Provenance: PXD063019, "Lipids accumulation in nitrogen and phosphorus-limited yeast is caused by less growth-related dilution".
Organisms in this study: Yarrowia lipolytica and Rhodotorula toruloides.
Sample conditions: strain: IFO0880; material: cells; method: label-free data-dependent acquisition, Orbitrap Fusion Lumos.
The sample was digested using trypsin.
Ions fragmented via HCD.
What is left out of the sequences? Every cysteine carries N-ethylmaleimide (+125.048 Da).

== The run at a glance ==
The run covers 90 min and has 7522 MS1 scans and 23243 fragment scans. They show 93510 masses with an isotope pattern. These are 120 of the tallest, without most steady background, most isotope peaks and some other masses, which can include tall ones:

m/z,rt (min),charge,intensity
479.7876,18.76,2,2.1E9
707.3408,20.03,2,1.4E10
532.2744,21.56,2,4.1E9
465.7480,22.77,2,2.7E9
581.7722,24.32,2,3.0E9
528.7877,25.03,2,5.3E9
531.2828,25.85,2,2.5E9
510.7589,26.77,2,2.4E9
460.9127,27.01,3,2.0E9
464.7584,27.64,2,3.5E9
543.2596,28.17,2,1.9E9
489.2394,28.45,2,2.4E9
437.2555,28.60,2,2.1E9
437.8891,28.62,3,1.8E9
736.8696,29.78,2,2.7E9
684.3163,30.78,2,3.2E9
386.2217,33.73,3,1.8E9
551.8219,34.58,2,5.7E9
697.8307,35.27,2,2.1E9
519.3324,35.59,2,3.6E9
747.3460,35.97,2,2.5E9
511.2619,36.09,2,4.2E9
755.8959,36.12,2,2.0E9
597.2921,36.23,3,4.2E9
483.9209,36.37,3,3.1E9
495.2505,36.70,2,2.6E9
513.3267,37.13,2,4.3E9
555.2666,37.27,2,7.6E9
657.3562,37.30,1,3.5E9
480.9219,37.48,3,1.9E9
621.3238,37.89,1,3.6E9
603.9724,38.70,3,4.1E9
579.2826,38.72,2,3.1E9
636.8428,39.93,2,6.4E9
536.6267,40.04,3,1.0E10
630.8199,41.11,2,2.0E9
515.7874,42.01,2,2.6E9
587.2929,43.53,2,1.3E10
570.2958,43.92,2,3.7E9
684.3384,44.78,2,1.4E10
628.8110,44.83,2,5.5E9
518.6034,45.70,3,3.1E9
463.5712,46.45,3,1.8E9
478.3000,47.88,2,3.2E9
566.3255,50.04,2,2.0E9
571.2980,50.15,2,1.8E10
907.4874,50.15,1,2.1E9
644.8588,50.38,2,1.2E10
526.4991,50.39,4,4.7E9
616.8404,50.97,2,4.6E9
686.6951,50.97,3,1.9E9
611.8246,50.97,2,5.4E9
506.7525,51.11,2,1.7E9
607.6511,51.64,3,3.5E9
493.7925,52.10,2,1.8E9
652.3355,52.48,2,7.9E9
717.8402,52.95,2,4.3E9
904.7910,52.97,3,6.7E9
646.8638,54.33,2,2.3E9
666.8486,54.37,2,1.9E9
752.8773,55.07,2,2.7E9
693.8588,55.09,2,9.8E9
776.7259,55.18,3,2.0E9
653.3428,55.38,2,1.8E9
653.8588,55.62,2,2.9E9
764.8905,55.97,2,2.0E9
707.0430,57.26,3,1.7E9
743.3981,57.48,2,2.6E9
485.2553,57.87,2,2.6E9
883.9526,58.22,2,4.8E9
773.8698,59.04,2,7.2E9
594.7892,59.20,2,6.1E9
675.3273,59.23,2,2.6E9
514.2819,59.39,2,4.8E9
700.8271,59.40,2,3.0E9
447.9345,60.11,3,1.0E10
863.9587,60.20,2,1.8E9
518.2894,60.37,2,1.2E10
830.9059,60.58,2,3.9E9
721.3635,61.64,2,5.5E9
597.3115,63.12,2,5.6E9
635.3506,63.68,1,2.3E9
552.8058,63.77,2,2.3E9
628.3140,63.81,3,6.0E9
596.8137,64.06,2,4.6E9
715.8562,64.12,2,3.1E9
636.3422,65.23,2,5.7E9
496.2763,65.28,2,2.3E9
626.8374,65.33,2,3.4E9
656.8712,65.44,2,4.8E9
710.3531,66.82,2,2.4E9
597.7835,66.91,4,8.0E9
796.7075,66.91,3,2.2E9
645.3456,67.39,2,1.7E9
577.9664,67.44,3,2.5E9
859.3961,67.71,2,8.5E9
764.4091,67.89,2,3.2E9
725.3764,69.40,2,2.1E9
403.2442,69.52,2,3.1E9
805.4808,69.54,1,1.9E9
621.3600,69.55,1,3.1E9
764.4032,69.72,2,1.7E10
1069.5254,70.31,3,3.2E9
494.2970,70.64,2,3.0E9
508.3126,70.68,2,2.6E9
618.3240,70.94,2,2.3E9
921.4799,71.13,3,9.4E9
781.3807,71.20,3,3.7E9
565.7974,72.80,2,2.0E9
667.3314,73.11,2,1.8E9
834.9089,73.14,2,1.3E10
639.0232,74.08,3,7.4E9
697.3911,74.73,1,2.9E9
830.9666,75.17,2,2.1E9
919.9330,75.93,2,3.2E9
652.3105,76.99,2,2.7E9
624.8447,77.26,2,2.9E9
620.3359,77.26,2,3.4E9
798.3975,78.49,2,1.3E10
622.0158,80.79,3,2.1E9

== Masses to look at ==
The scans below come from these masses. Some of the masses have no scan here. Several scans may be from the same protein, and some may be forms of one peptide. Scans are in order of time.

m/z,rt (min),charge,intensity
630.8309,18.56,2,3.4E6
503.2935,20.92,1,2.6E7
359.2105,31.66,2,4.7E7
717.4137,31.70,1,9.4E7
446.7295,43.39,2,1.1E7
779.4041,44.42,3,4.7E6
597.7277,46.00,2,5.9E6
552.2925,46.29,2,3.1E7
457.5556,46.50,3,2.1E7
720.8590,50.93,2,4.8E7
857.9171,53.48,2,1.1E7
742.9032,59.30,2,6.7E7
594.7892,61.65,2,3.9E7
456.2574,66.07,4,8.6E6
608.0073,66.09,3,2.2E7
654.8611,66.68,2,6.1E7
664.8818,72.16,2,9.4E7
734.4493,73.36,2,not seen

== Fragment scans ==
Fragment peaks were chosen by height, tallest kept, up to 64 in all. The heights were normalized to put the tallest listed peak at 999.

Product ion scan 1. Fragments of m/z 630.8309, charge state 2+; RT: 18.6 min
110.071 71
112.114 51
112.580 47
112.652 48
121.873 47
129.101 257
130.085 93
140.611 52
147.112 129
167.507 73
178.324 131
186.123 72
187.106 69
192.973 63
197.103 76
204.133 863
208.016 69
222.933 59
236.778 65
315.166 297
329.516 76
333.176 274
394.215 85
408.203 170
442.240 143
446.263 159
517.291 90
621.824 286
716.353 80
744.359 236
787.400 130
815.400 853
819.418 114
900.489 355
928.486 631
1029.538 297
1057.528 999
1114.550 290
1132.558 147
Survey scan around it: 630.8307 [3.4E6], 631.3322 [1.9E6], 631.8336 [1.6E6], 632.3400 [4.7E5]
Labelled peaks:
mz,ion
1057.53,b11
204.13,y2
815.40,b9
928.49,b10
900.49,a10
1029.54,y11-H2O
315.17,y3-H2O
1114.55,b12
621.82,precursor-H2O++
333.18,y3
129.10,y1-H2O
744.36,b8
408.20,b9++
446.26,y4
442.24,b4
787.40,a9
147.11,y1
819.42,y9
130.09,y1-NH3
517.29,y5
197.10,b2-NH3
186.12,y2-H2O
187.11,y2-NH3
Best match: GRVESSGAALEGK [very high]
Protein: RNA polymerase II transcription factor SIII (Elongin) subunit A-domain containing protein (AAT19DRAFT_10124, A0A2S9ZZS4)

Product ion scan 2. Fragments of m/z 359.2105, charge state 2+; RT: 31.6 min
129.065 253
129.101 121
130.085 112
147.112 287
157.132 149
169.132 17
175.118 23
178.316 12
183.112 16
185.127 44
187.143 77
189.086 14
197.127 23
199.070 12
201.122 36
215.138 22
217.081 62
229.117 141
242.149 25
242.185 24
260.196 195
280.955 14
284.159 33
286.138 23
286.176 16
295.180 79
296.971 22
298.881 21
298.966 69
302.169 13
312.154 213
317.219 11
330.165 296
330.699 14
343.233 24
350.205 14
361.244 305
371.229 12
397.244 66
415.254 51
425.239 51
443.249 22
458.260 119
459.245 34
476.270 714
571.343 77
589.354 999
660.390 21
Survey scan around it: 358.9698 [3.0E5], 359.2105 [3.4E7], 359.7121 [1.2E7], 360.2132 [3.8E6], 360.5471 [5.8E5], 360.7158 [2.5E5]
Labelled peaks:
mz,ion
589.35,y5
476.27,y4
361.24,y3
330.17,int(LDT)
147.11,y1
129.07,b2
312.15,int(LDT-H2O)
260.20,y2
157.13,int(AL-CO)
229.12,int(LD)
129.10,y1-H2O
458.26,y4-H2O
130.09,y1-NH3
295.18,y5++
187.14,int(TI-CO)
571.34,y5-H2O
217.08,int(DT)
185.13,int(AL)
201.12,int(LD-CO)
459.25,y4-NH3
242.15,b3
242.19,y2-H2O
343.23,y3-H2O
197.13,int(TI-H2O)
215.14,int(TI)
443.25,int(LDTI)
660.39,y6
286.18,y5-H2O++
330.70,y6++
189.09,int(DT-CO)
350.21,precursor-H2O++
199.07,int(DT-H2O)
Best match: GALDTIK [high]
Protein: phenylalanine--tRNA ligase (FGENESH: predicted gene_3.437, A0A0K3CC46)

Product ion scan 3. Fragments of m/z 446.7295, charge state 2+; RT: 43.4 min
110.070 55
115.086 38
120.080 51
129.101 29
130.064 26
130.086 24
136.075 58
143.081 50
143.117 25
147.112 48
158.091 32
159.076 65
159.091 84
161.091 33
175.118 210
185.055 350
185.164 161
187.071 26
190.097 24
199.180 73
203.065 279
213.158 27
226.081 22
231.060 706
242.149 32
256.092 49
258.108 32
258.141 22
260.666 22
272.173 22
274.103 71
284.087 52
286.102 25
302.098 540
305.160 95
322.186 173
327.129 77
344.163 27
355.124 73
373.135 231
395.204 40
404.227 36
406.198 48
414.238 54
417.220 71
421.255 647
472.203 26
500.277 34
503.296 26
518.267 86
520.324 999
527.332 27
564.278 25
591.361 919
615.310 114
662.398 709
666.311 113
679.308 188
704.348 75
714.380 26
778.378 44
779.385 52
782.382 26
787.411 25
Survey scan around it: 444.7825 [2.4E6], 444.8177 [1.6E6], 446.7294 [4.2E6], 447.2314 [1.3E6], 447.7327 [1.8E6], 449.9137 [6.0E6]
Labelled peaks:
mz,ion
520.32,y4
591.36,y5
662.40,y6
231.06,b2
421.26,y3
302.10,b3
203.07,a2
373.14,b4
175.12,y1
322.19,y2
305.16,y2-NH3
355.12,b4-H2O
274.10,a3
159.08,int(DA-CO)
284.09,b3-H2O
120.08,F immonium
143.08,int(AA)
115.09,int(AA-CO)
404.23,y3-NH3
242.15,int(AAV)
158.09,y1-NH3
258.11,int(DAA)
472.20,b5
187.07,int(DA)
503.30,y4-NH3
260.67,y4++
Best match: DDAAVVFR [very high]
Protein: NAD-dependent epimerase/dehydratase (FGENESH: predicted gene_10.261, A0A0K3CKS5)

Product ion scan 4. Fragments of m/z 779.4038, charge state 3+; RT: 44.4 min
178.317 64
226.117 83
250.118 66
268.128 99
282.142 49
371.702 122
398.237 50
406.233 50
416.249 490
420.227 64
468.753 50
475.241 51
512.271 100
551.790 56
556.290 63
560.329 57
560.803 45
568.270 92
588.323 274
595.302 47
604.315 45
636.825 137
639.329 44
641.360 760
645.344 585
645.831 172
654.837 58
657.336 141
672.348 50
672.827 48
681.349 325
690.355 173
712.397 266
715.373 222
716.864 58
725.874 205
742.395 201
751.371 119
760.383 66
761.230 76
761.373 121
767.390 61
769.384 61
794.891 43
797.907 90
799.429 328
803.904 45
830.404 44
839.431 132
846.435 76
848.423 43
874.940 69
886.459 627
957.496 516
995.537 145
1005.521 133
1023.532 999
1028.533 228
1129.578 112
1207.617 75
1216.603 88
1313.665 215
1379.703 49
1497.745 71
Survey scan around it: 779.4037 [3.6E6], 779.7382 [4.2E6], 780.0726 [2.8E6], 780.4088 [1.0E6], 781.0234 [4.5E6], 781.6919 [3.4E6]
Labelled peaks:
mz,ion
1023.53,b10
641.36,y6
886.46,y9
645.34,b6
957.50,y10
416.25,y4
799.43,y8
681.35,b14-H2O++
588.32,b5
712.40,y7
1028.53,y11
1313.67,y14
725.87,b15++
742.40,b7
690.36,b14++
645.83,b13-H2O++
995.54,a10
657.34,y14++
1005.52,b10-H2O
371.70,b7++
1129.58,y12
512.27,b10++
797.91,y17++
1216.60,y13
226.12,int(PQ)
846.44,y18++
1207.62,b12
1497.75,y16
874.94,y19++
760.38,b16-H2O++
420.23,b8++
556.29,y12-H2O++
769.38,b16++
716.86,b15-H2O++
654.84,b13++
560.33,a5
551.79,b11-H2O++
475.24,b4
398.24,y4-H2O
468.75,b9++
1379.70,b14
282.14,int(PPS)
595.30,b12-H2O++
604.32,b12++
803.90,b17-H2O++
848.42,b18++
Best match: RFNGIGPPPSPSTAASSAPQPTAK [very high]
Protein: RNA polymerase II transcription factor SIII (Elongin) subunit A-domain containing protein (AAT19DRAFT_10124, A0A2S9ZZS4)

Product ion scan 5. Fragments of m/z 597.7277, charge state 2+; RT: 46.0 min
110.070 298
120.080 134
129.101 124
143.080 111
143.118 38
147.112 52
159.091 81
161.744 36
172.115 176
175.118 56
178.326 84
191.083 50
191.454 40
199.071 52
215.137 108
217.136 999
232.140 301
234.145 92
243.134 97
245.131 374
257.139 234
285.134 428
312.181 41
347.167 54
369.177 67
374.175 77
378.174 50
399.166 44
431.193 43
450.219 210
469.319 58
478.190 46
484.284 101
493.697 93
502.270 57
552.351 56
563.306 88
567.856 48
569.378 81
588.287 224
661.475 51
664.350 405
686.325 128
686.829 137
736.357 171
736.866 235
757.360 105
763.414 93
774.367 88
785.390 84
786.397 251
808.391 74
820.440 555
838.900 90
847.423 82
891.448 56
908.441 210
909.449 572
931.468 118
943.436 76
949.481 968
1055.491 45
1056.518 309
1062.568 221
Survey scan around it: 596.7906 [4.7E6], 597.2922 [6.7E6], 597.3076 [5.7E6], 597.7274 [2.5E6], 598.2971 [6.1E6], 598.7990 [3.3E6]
Labelled peaks: none
Best match: none found

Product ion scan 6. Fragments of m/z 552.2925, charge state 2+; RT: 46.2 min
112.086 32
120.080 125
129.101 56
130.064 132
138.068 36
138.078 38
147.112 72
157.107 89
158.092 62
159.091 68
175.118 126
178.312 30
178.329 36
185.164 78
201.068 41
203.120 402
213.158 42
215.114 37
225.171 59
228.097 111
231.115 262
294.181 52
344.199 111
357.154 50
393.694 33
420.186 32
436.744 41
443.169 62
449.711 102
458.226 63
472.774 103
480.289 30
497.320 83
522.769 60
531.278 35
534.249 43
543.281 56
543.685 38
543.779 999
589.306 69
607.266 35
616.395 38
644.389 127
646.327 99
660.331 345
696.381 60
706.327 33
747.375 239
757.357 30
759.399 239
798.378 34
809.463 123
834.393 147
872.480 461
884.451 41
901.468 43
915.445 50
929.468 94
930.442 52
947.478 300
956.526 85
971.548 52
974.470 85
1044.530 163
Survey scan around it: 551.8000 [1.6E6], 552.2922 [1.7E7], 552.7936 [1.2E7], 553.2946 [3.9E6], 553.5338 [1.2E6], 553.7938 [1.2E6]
Labelled peaks:
mz,ion
543.78,precursor-NH3++
947.48,y8
834.39,y7
644.39,b6
175.12,y1
120.08,F immonium
929.47,b8
157.11,y1-H2O
497.32,b5
443.17,y3-NH3
158.09,y1-NH3
930.44,y8-NH3
901.47,a8
616.40,a6
215.11,y2-NH3
607.27,y4
112.09,R-NH3 immonium
480.29,b5-NH3
Best match: RLGAVFCGR [very high]
Protein: phenylalanine--tRNA ligase (FGENESH: predicted gene_3.437, A0A0K3CC46)

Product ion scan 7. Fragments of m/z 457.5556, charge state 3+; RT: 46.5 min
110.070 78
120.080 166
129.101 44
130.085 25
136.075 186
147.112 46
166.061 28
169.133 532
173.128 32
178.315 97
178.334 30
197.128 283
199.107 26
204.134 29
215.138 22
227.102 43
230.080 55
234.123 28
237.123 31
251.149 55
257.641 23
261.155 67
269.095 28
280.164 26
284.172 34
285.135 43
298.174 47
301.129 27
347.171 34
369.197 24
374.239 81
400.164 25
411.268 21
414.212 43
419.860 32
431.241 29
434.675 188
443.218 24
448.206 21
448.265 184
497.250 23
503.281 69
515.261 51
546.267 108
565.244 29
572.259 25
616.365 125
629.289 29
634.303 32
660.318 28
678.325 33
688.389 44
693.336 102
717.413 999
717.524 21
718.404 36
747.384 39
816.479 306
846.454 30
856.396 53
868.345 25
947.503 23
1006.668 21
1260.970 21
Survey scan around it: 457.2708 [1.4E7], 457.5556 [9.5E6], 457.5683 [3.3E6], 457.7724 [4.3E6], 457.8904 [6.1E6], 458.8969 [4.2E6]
Labelled peaks:
mz,ion
136.08,Y immonium
120.08,F immonium
546.27,y4
693.34,y5
110.07,H immonium
251.15,b2
856.40,y6
515.26,b4
147.11,y1
129.10,y1-H2O
414.21,b3
347.17,y5++
284.17,y2
678.33,b5
419.86,y9+++
565.24,int(HYTY)
431.24,y3
629.29,y9++
660.32,b5-H2O
400.16,int(DFH)
130.09,y1-NH3
497.25,b4-H2O
Best match: IHYTYFDFHK [very high]
Protein: BY PROTMAP: gi|472580420|gb|EMS18224.1| inositol/phosphatidylinositol phosphatase [Rhodosporidium toruloides NP11] gi|647403672|emb|CDR49756.1| RHTO0S32e00188g1_1 [Rhodosporidium toruloides] (FGENESH: predicted gene_16.26, A0A0K3CND0)

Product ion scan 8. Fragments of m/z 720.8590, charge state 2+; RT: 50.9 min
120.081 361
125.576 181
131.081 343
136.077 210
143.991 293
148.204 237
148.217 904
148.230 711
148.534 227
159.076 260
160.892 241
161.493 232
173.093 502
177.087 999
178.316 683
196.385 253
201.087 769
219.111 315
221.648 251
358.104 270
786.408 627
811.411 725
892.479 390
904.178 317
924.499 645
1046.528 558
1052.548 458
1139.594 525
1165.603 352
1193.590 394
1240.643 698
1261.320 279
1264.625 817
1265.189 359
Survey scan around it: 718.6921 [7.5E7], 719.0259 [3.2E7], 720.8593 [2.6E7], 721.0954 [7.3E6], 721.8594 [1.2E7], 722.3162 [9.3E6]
Labelled peaks:
mz,ion
177.09,y2
1264.63,b11
201.09,b2
811.41,y7
1240.64,y11
924.50,y8
786.41,b7
1046.53,b9
1139.59,y10
173.09,a2
1052.55,y9
1193.59,b10
120.08,F immonium
1165.60,a10
219.11,int(FA)
159.08,y2-H2O
136.08,Y immonium
Best match: AETSQIRPYFASA [very high]
Protein: phenylalanine--tRNA ligase (FGENESH: predicted gene_3.437, A0A0K3CC46)

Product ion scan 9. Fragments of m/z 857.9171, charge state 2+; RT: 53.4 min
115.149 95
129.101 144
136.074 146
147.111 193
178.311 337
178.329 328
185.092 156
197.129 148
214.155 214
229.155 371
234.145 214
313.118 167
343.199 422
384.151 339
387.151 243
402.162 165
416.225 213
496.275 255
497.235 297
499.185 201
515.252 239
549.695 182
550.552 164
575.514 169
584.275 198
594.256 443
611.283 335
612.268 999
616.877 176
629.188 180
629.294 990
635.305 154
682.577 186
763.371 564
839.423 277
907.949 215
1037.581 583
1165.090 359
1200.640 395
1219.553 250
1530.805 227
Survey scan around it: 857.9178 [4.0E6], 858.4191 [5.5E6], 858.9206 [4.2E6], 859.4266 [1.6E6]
Labelled peaks:
mz,ion
1037.58,y11
1200.64,y12
496.28,y4
1219.55,b13
387.15,b4
234.15,y2
147.11,y1
185.09,b2
136.07,Y immonium
129.10,y1-H2O
Best match: PSSDQYGGSGLGLYVSK [high]
Protein: histidine kinase (FGENESH: predicted gene_3.209, A0A0K3CB90)

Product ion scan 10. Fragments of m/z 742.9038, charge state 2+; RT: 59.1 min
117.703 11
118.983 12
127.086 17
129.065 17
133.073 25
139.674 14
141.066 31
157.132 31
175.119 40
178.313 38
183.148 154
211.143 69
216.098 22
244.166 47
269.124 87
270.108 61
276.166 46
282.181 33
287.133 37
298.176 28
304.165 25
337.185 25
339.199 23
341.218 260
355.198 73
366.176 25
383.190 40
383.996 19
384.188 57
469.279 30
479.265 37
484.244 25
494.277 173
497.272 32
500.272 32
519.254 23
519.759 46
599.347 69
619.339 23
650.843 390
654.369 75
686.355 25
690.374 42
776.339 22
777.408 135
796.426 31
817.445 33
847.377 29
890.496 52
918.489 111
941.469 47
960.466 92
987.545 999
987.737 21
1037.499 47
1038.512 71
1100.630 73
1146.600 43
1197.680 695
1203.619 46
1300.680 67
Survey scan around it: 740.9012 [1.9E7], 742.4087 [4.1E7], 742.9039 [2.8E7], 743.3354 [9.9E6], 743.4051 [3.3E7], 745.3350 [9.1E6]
Labelled peaks:
mz,ion
650.84,y12++
341.22,y3
918.49,y8
960.47,b9
654.37,y6
1300.68,y12
270.11,int(PGD)
244.17,y2
1203.62,y11
1146.60,y10
383.19,int(PGDI)
817.45,y7
282.18,b3
157.13,a2
686.36,y13++
339.20,b4
Best match: IAPGDITYEALPPK [very high]
Protein: phenylalanine--tRNA ligase (FGENESH: predicted gene_3.437, A0A0K3CC46)
Likely also present: ASQPLPLSATTLER [z=2] - y1 175.12, b3 287.13, b4 384.19, b5 497.27, y5 619.34, y6 690.37, y7 777.41, y8 890.50, y9 987.55, y10 1100.63, y11 1197.68

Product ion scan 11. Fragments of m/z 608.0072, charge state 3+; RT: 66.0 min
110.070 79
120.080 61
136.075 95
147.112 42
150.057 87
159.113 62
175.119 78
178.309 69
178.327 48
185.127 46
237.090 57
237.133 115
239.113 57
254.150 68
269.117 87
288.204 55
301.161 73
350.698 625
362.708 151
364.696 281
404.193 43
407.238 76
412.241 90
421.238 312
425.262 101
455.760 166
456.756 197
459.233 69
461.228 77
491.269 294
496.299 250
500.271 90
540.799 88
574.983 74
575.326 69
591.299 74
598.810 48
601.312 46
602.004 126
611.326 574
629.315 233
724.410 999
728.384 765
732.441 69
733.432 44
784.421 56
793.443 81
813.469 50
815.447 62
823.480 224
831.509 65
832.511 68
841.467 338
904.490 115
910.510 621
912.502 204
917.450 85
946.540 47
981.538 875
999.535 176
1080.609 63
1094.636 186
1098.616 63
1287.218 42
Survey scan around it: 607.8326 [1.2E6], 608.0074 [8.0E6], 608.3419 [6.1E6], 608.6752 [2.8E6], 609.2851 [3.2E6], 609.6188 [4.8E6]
Labelled peaks:
mz,ion
724.41,y6
728.38,b7
910.51,y8
611.33,y5
841.47,b8
421.24,b8++
364.70,b7++
496.30,y4
629.32,b6
823.48,y7
912.50,b9
456.76,b9++
1094.64,y10
999.54,b10
455.76,y8++
362.71,y6++
602.00,precursor-H2O+++
237.13,b2
425.26,y3
500.27,b10++
412.24,y7++
540.80,b11-H2O++
793.44,y15++
110.07,H immonium
175.12,y1
461.23,b4
574.98,y16+++
815.45,b16-H2O++
288.20,y2
813.47,a8
185.13,int(LA)
Best match: VHAH(ox)PAVLASVLDAHLR [moderate]
Protein: Eukaryotic translation initiation factor 3 subunit F (RHTO0S_02e01442g, A0A061AGY6), if the peptide is right

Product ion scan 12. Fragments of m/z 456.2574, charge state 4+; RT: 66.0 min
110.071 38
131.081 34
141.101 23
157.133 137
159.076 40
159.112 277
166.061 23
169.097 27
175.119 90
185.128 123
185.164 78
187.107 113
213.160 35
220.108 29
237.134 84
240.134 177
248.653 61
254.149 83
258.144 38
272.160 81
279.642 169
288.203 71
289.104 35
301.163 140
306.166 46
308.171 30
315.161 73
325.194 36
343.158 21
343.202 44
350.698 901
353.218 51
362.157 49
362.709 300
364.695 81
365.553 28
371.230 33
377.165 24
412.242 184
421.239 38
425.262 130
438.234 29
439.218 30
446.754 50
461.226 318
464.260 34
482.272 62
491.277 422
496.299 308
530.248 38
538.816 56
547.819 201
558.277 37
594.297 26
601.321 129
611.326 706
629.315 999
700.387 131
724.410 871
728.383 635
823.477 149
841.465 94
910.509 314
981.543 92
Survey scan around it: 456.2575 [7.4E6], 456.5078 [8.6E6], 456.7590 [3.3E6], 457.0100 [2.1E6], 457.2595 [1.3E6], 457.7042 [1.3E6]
Labelled peaks:
mz,ion
629.32,b6
724.41,y6
611.33,y5
728.38,b7
491.28,y9++
461.23,b4
910.51,y8
496.30,y4
362.71,y6++
159.11,int(SV-CO)
547.82,y10++
412.24,y7++
240.13,int(ASV-H2O)
279.64,b5++
823.48,y7
157.13,int(LA-CO)
700.39,a7
425.26,y3
601.32,a6
185.13,int(LA)
187.11,int(SV)
841.47,b8
981.54,y9
175.12,y1
237.13,b2
254.15,int(LAS-H2O)
364.70,b7++
272.16,int(LAS)
185.16,int(VL-CO)
315.16,b6++
288.20,y2
482.27,y9-H2O++
248.65,y4++
538.82,y10-H2O++
446.75,y8-H2O++
362.16,int(HAH(ox))
306.17,y5++
159.08,int(AS)
421.24,b8++
110.07,H immonium
258.14,int(ASV)
558.28,b5
213.16,int(VL)
131.08,int(AS-CO)
371.23,int(VLAS)
308.17,b3
169.10,int(PA)
594.30,y5-NH3
141.10,int(PA-CO)
Best match: VHAH(ox)PAVLASVLDAHLR [high]
Protein: Eukaryotic translation initiation factor 3 subunit F (RHTO0S_02e01442g, A0A061AGY6)

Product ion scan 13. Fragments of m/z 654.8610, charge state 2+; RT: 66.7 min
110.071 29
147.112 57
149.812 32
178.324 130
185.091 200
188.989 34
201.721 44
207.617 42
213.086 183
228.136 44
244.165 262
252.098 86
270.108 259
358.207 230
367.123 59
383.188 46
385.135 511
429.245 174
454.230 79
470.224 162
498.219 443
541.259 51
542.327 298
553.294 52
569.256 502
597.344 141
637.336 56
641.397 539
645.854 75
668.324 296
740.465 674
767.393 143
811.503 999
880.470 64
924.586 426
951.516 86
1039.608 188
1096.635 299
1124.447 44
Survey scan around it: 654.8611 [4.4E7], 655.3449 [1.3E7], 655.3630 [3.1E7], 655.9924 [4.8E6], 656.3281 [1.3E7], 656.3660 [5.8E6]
Labelled peaks:
mz,ion
811.50,y8
740.47,y7
641.40,y6
385.14,b4
569.26,b6
498.22,b5
924.59,y9
1096.64,y11
542.33,y5
668.32,b7
244.17,y2
270.11,b3
358.21,y3
185.09,a2
1039.61,y10
213.09,b2
429.25,y4
470.22,a5
767.39,b8
597.34,y12++
951.52,b10
252.10,b3-H2O
454.23,int(PGDLA)
645.85,precursor-H2O++
880.47,b9
367.12,b4-H2O
147.11,y1
553.29,int(PGDLAV)
541.26,a6
Best match: DPGDLAVVLANPK [very high]
Protein: phenylalanine--tRNA ligase (FGENESH: predicted gene_3.437, A0A0K3CC46)

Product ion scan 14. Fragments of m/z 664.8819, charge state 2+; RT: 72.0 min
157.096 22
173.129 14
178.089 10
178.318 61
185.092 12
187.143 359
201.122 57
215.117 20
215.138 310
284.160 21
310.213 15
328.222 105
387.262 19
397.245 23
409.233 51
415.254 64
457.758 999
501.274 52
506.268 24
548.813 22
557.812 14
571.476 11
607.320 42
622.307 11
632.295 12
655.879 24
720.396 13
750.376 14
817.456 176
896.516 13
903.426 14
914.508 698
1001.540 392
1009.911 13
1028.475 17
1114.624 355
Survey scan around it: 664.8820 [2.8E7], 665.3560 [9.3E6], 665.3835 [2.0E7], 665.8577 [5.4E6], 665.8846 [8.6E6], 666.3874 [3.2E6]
Labelled peaks:
mz,ion
457.76,y8++
914.51,y8
1001.54,y9
187.14,a2
1114.62,y10
215.14,b2
817.46,y7
328.22,b3
415.25,b4
201.12,int(LS)
501.27,y9++
409.23,y7++
607.32,y5
655.88,precursor-H2O++
506.27,y4
397.25,b4-H2O
157.10,int(SP-CO)
548.81,y10-H2O++
387.26,a4
310.21,b3-H2O
557.81,y10++
173.13,int(LS-CO)
720.40,y6
185.09,int(SP)
Best match: TILSPPLTSRPF [very high]
Protein: phenylalanine--tRNA ligase (FGENESH: predicted gene_3.437, A0A0K3CC46)

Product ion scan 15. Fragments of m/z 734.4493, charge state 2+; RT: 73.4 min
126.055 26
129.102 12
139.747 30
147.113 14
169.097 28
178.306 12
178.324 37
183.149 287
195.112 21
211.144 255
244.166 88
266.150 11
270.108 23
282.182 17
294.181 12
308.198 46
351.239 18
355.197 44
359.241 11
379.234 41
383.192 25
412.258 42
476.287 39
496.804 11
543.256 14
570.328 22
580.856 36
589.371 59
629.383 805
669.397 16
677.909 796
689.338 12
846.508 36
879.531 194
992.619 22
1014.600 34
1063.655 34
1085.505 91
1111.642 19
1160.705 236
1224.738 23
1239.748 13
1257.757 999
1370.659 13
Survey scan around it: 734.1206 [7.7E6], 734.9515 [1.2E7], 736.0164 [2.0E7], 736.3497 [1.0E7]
Labelled peaks:
mz,ion
1257.76,y13
629.38,y13++
677.91,y14++
183.15,a2
211.14,b2
1160.71,y12
879.53,y9
244.17,y2
589.37,b6
308.20,b3
355.20,int(VSAP)
412.26,y4
379.23,int(PPAL)
476.29,b5
580.86,y12++
1063.66,y11
169.10,int(PA)
1224.74,b13
570.33,y6
992.62,y10
195.11,int(PP)
282.18,int(PAL)
669.40,y7
147.11,y1
1239.75,y13-H2O
129.10,y1-H2O
266.15,int(PPA)
Best match: LPPPALPLVSAPAPK [very high]
Protein: Uncharacterized protein (FGENESH: predicted gene_5.391, A0A0K3CEL2)

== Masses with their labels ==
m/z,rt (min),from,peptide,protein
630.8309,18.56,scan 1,GRVESSGAALEGK,RNA polymerase II transcription factor SIII (Elongin) subunit A-domain containing protein (A0A2S9ZZS4)
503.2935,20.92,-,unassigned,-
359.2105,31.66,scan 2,GALDTIK,phenylalanine--tRNA ligase (A0A0K3CC46)
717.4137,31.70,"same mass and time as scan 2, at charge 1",GALDTIK,phenylalanine--tRNA ligase (A0A0K3CC46)
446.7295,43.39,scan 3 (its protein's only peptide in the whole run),DDAAVVFR,NAD-dependent epimerase/dehydratase (A0A0K3CKS5) (rests on one peptide)
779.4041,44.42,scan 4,RFNGIGPPPSPSTAASSAPQPTAK,RNA polymerase II transcription factor SIII (Elongin) subunit A-domain containing protein (A0A2S9ZZS4)
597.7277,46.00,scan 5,unassigned,-
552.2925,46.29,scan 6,RLGAVFCGR,phenylalanine--tRNA ligase (A0A0K3CC46)
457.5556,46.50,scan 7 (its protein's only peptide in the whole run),IHYTYFDFHK,BY PROTMAP: gi|472580420|gb|EMS18224.1| inositol/phosphatidylinositol phosphatase [Rhodosporidium toruloides NP11] gi|647403672|emb|CDR49756.1| RHTO0S32e00188g1_1 [Rhodosporidium toruloides] (A0A0K3CND0) (rests on one peptide)
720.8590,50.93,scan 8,AETSQIRPYFASA,phenylalanine--tRNA ligase (A0A0K3CC46)
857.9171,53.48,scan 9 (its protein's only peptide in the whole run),PSSDQYGGSGLGLYVSK,histidine kinase (A0A0K3CB90) (rests on one peptide)
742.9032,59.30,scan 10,IAPGDITYEALPPK,phenylalanine--tRNA ligase (A0A0K3CC46)
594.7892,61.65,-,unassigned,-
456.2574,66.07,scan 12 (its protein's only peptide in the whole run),VHAH(ox)PAVLASVLDAHLR,Eukaryotic translation initiation factor 3 subunit F (A0A061AGY6) (rests on one peptide)
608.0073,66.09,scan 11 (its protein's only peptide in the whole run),VHAH(ox)PAVLASVLDAHLR (uncertain),"Eukaryotic translation initiation factor 3 subunit F (A0A061AGY6), if the peptide is right (rests on one peptide)"
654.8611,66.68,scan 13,DPGDLAVVLANPK,phenylalanine--tRNA ligase (A0A0K3CC46)
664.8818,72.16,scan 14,TILSPPLTSRPF,phenylalanine--tRNA ligase (A0A0K3CC46)
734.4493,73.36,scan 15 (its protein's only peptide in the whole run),LPPPALPLVSAPAPK,Uncharacterized protein (A0A0K3CEL2) (rests on one peptide)

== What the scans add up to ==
- Scans 1 and 4: 2 peptides of RNA polymerase II transcription factor SIII (Elongin) subunit A-domain containing protein (AAT19DRAFT_10124, A0A2S9ZZS4). These scans cover residues 185-208 and 316-328 of its 358 residues.
- Scans 2, 6, 8, 10, 13 and 14: 6 peptides of phenylalanine--tRNA ligase (FGENESH: predicted gene_3.437, A0A0K3CC46). These scans cover residues 548-560, 603-616, 738-749, 890-902, 955-963 and 1074-1080 of its 1136 residues.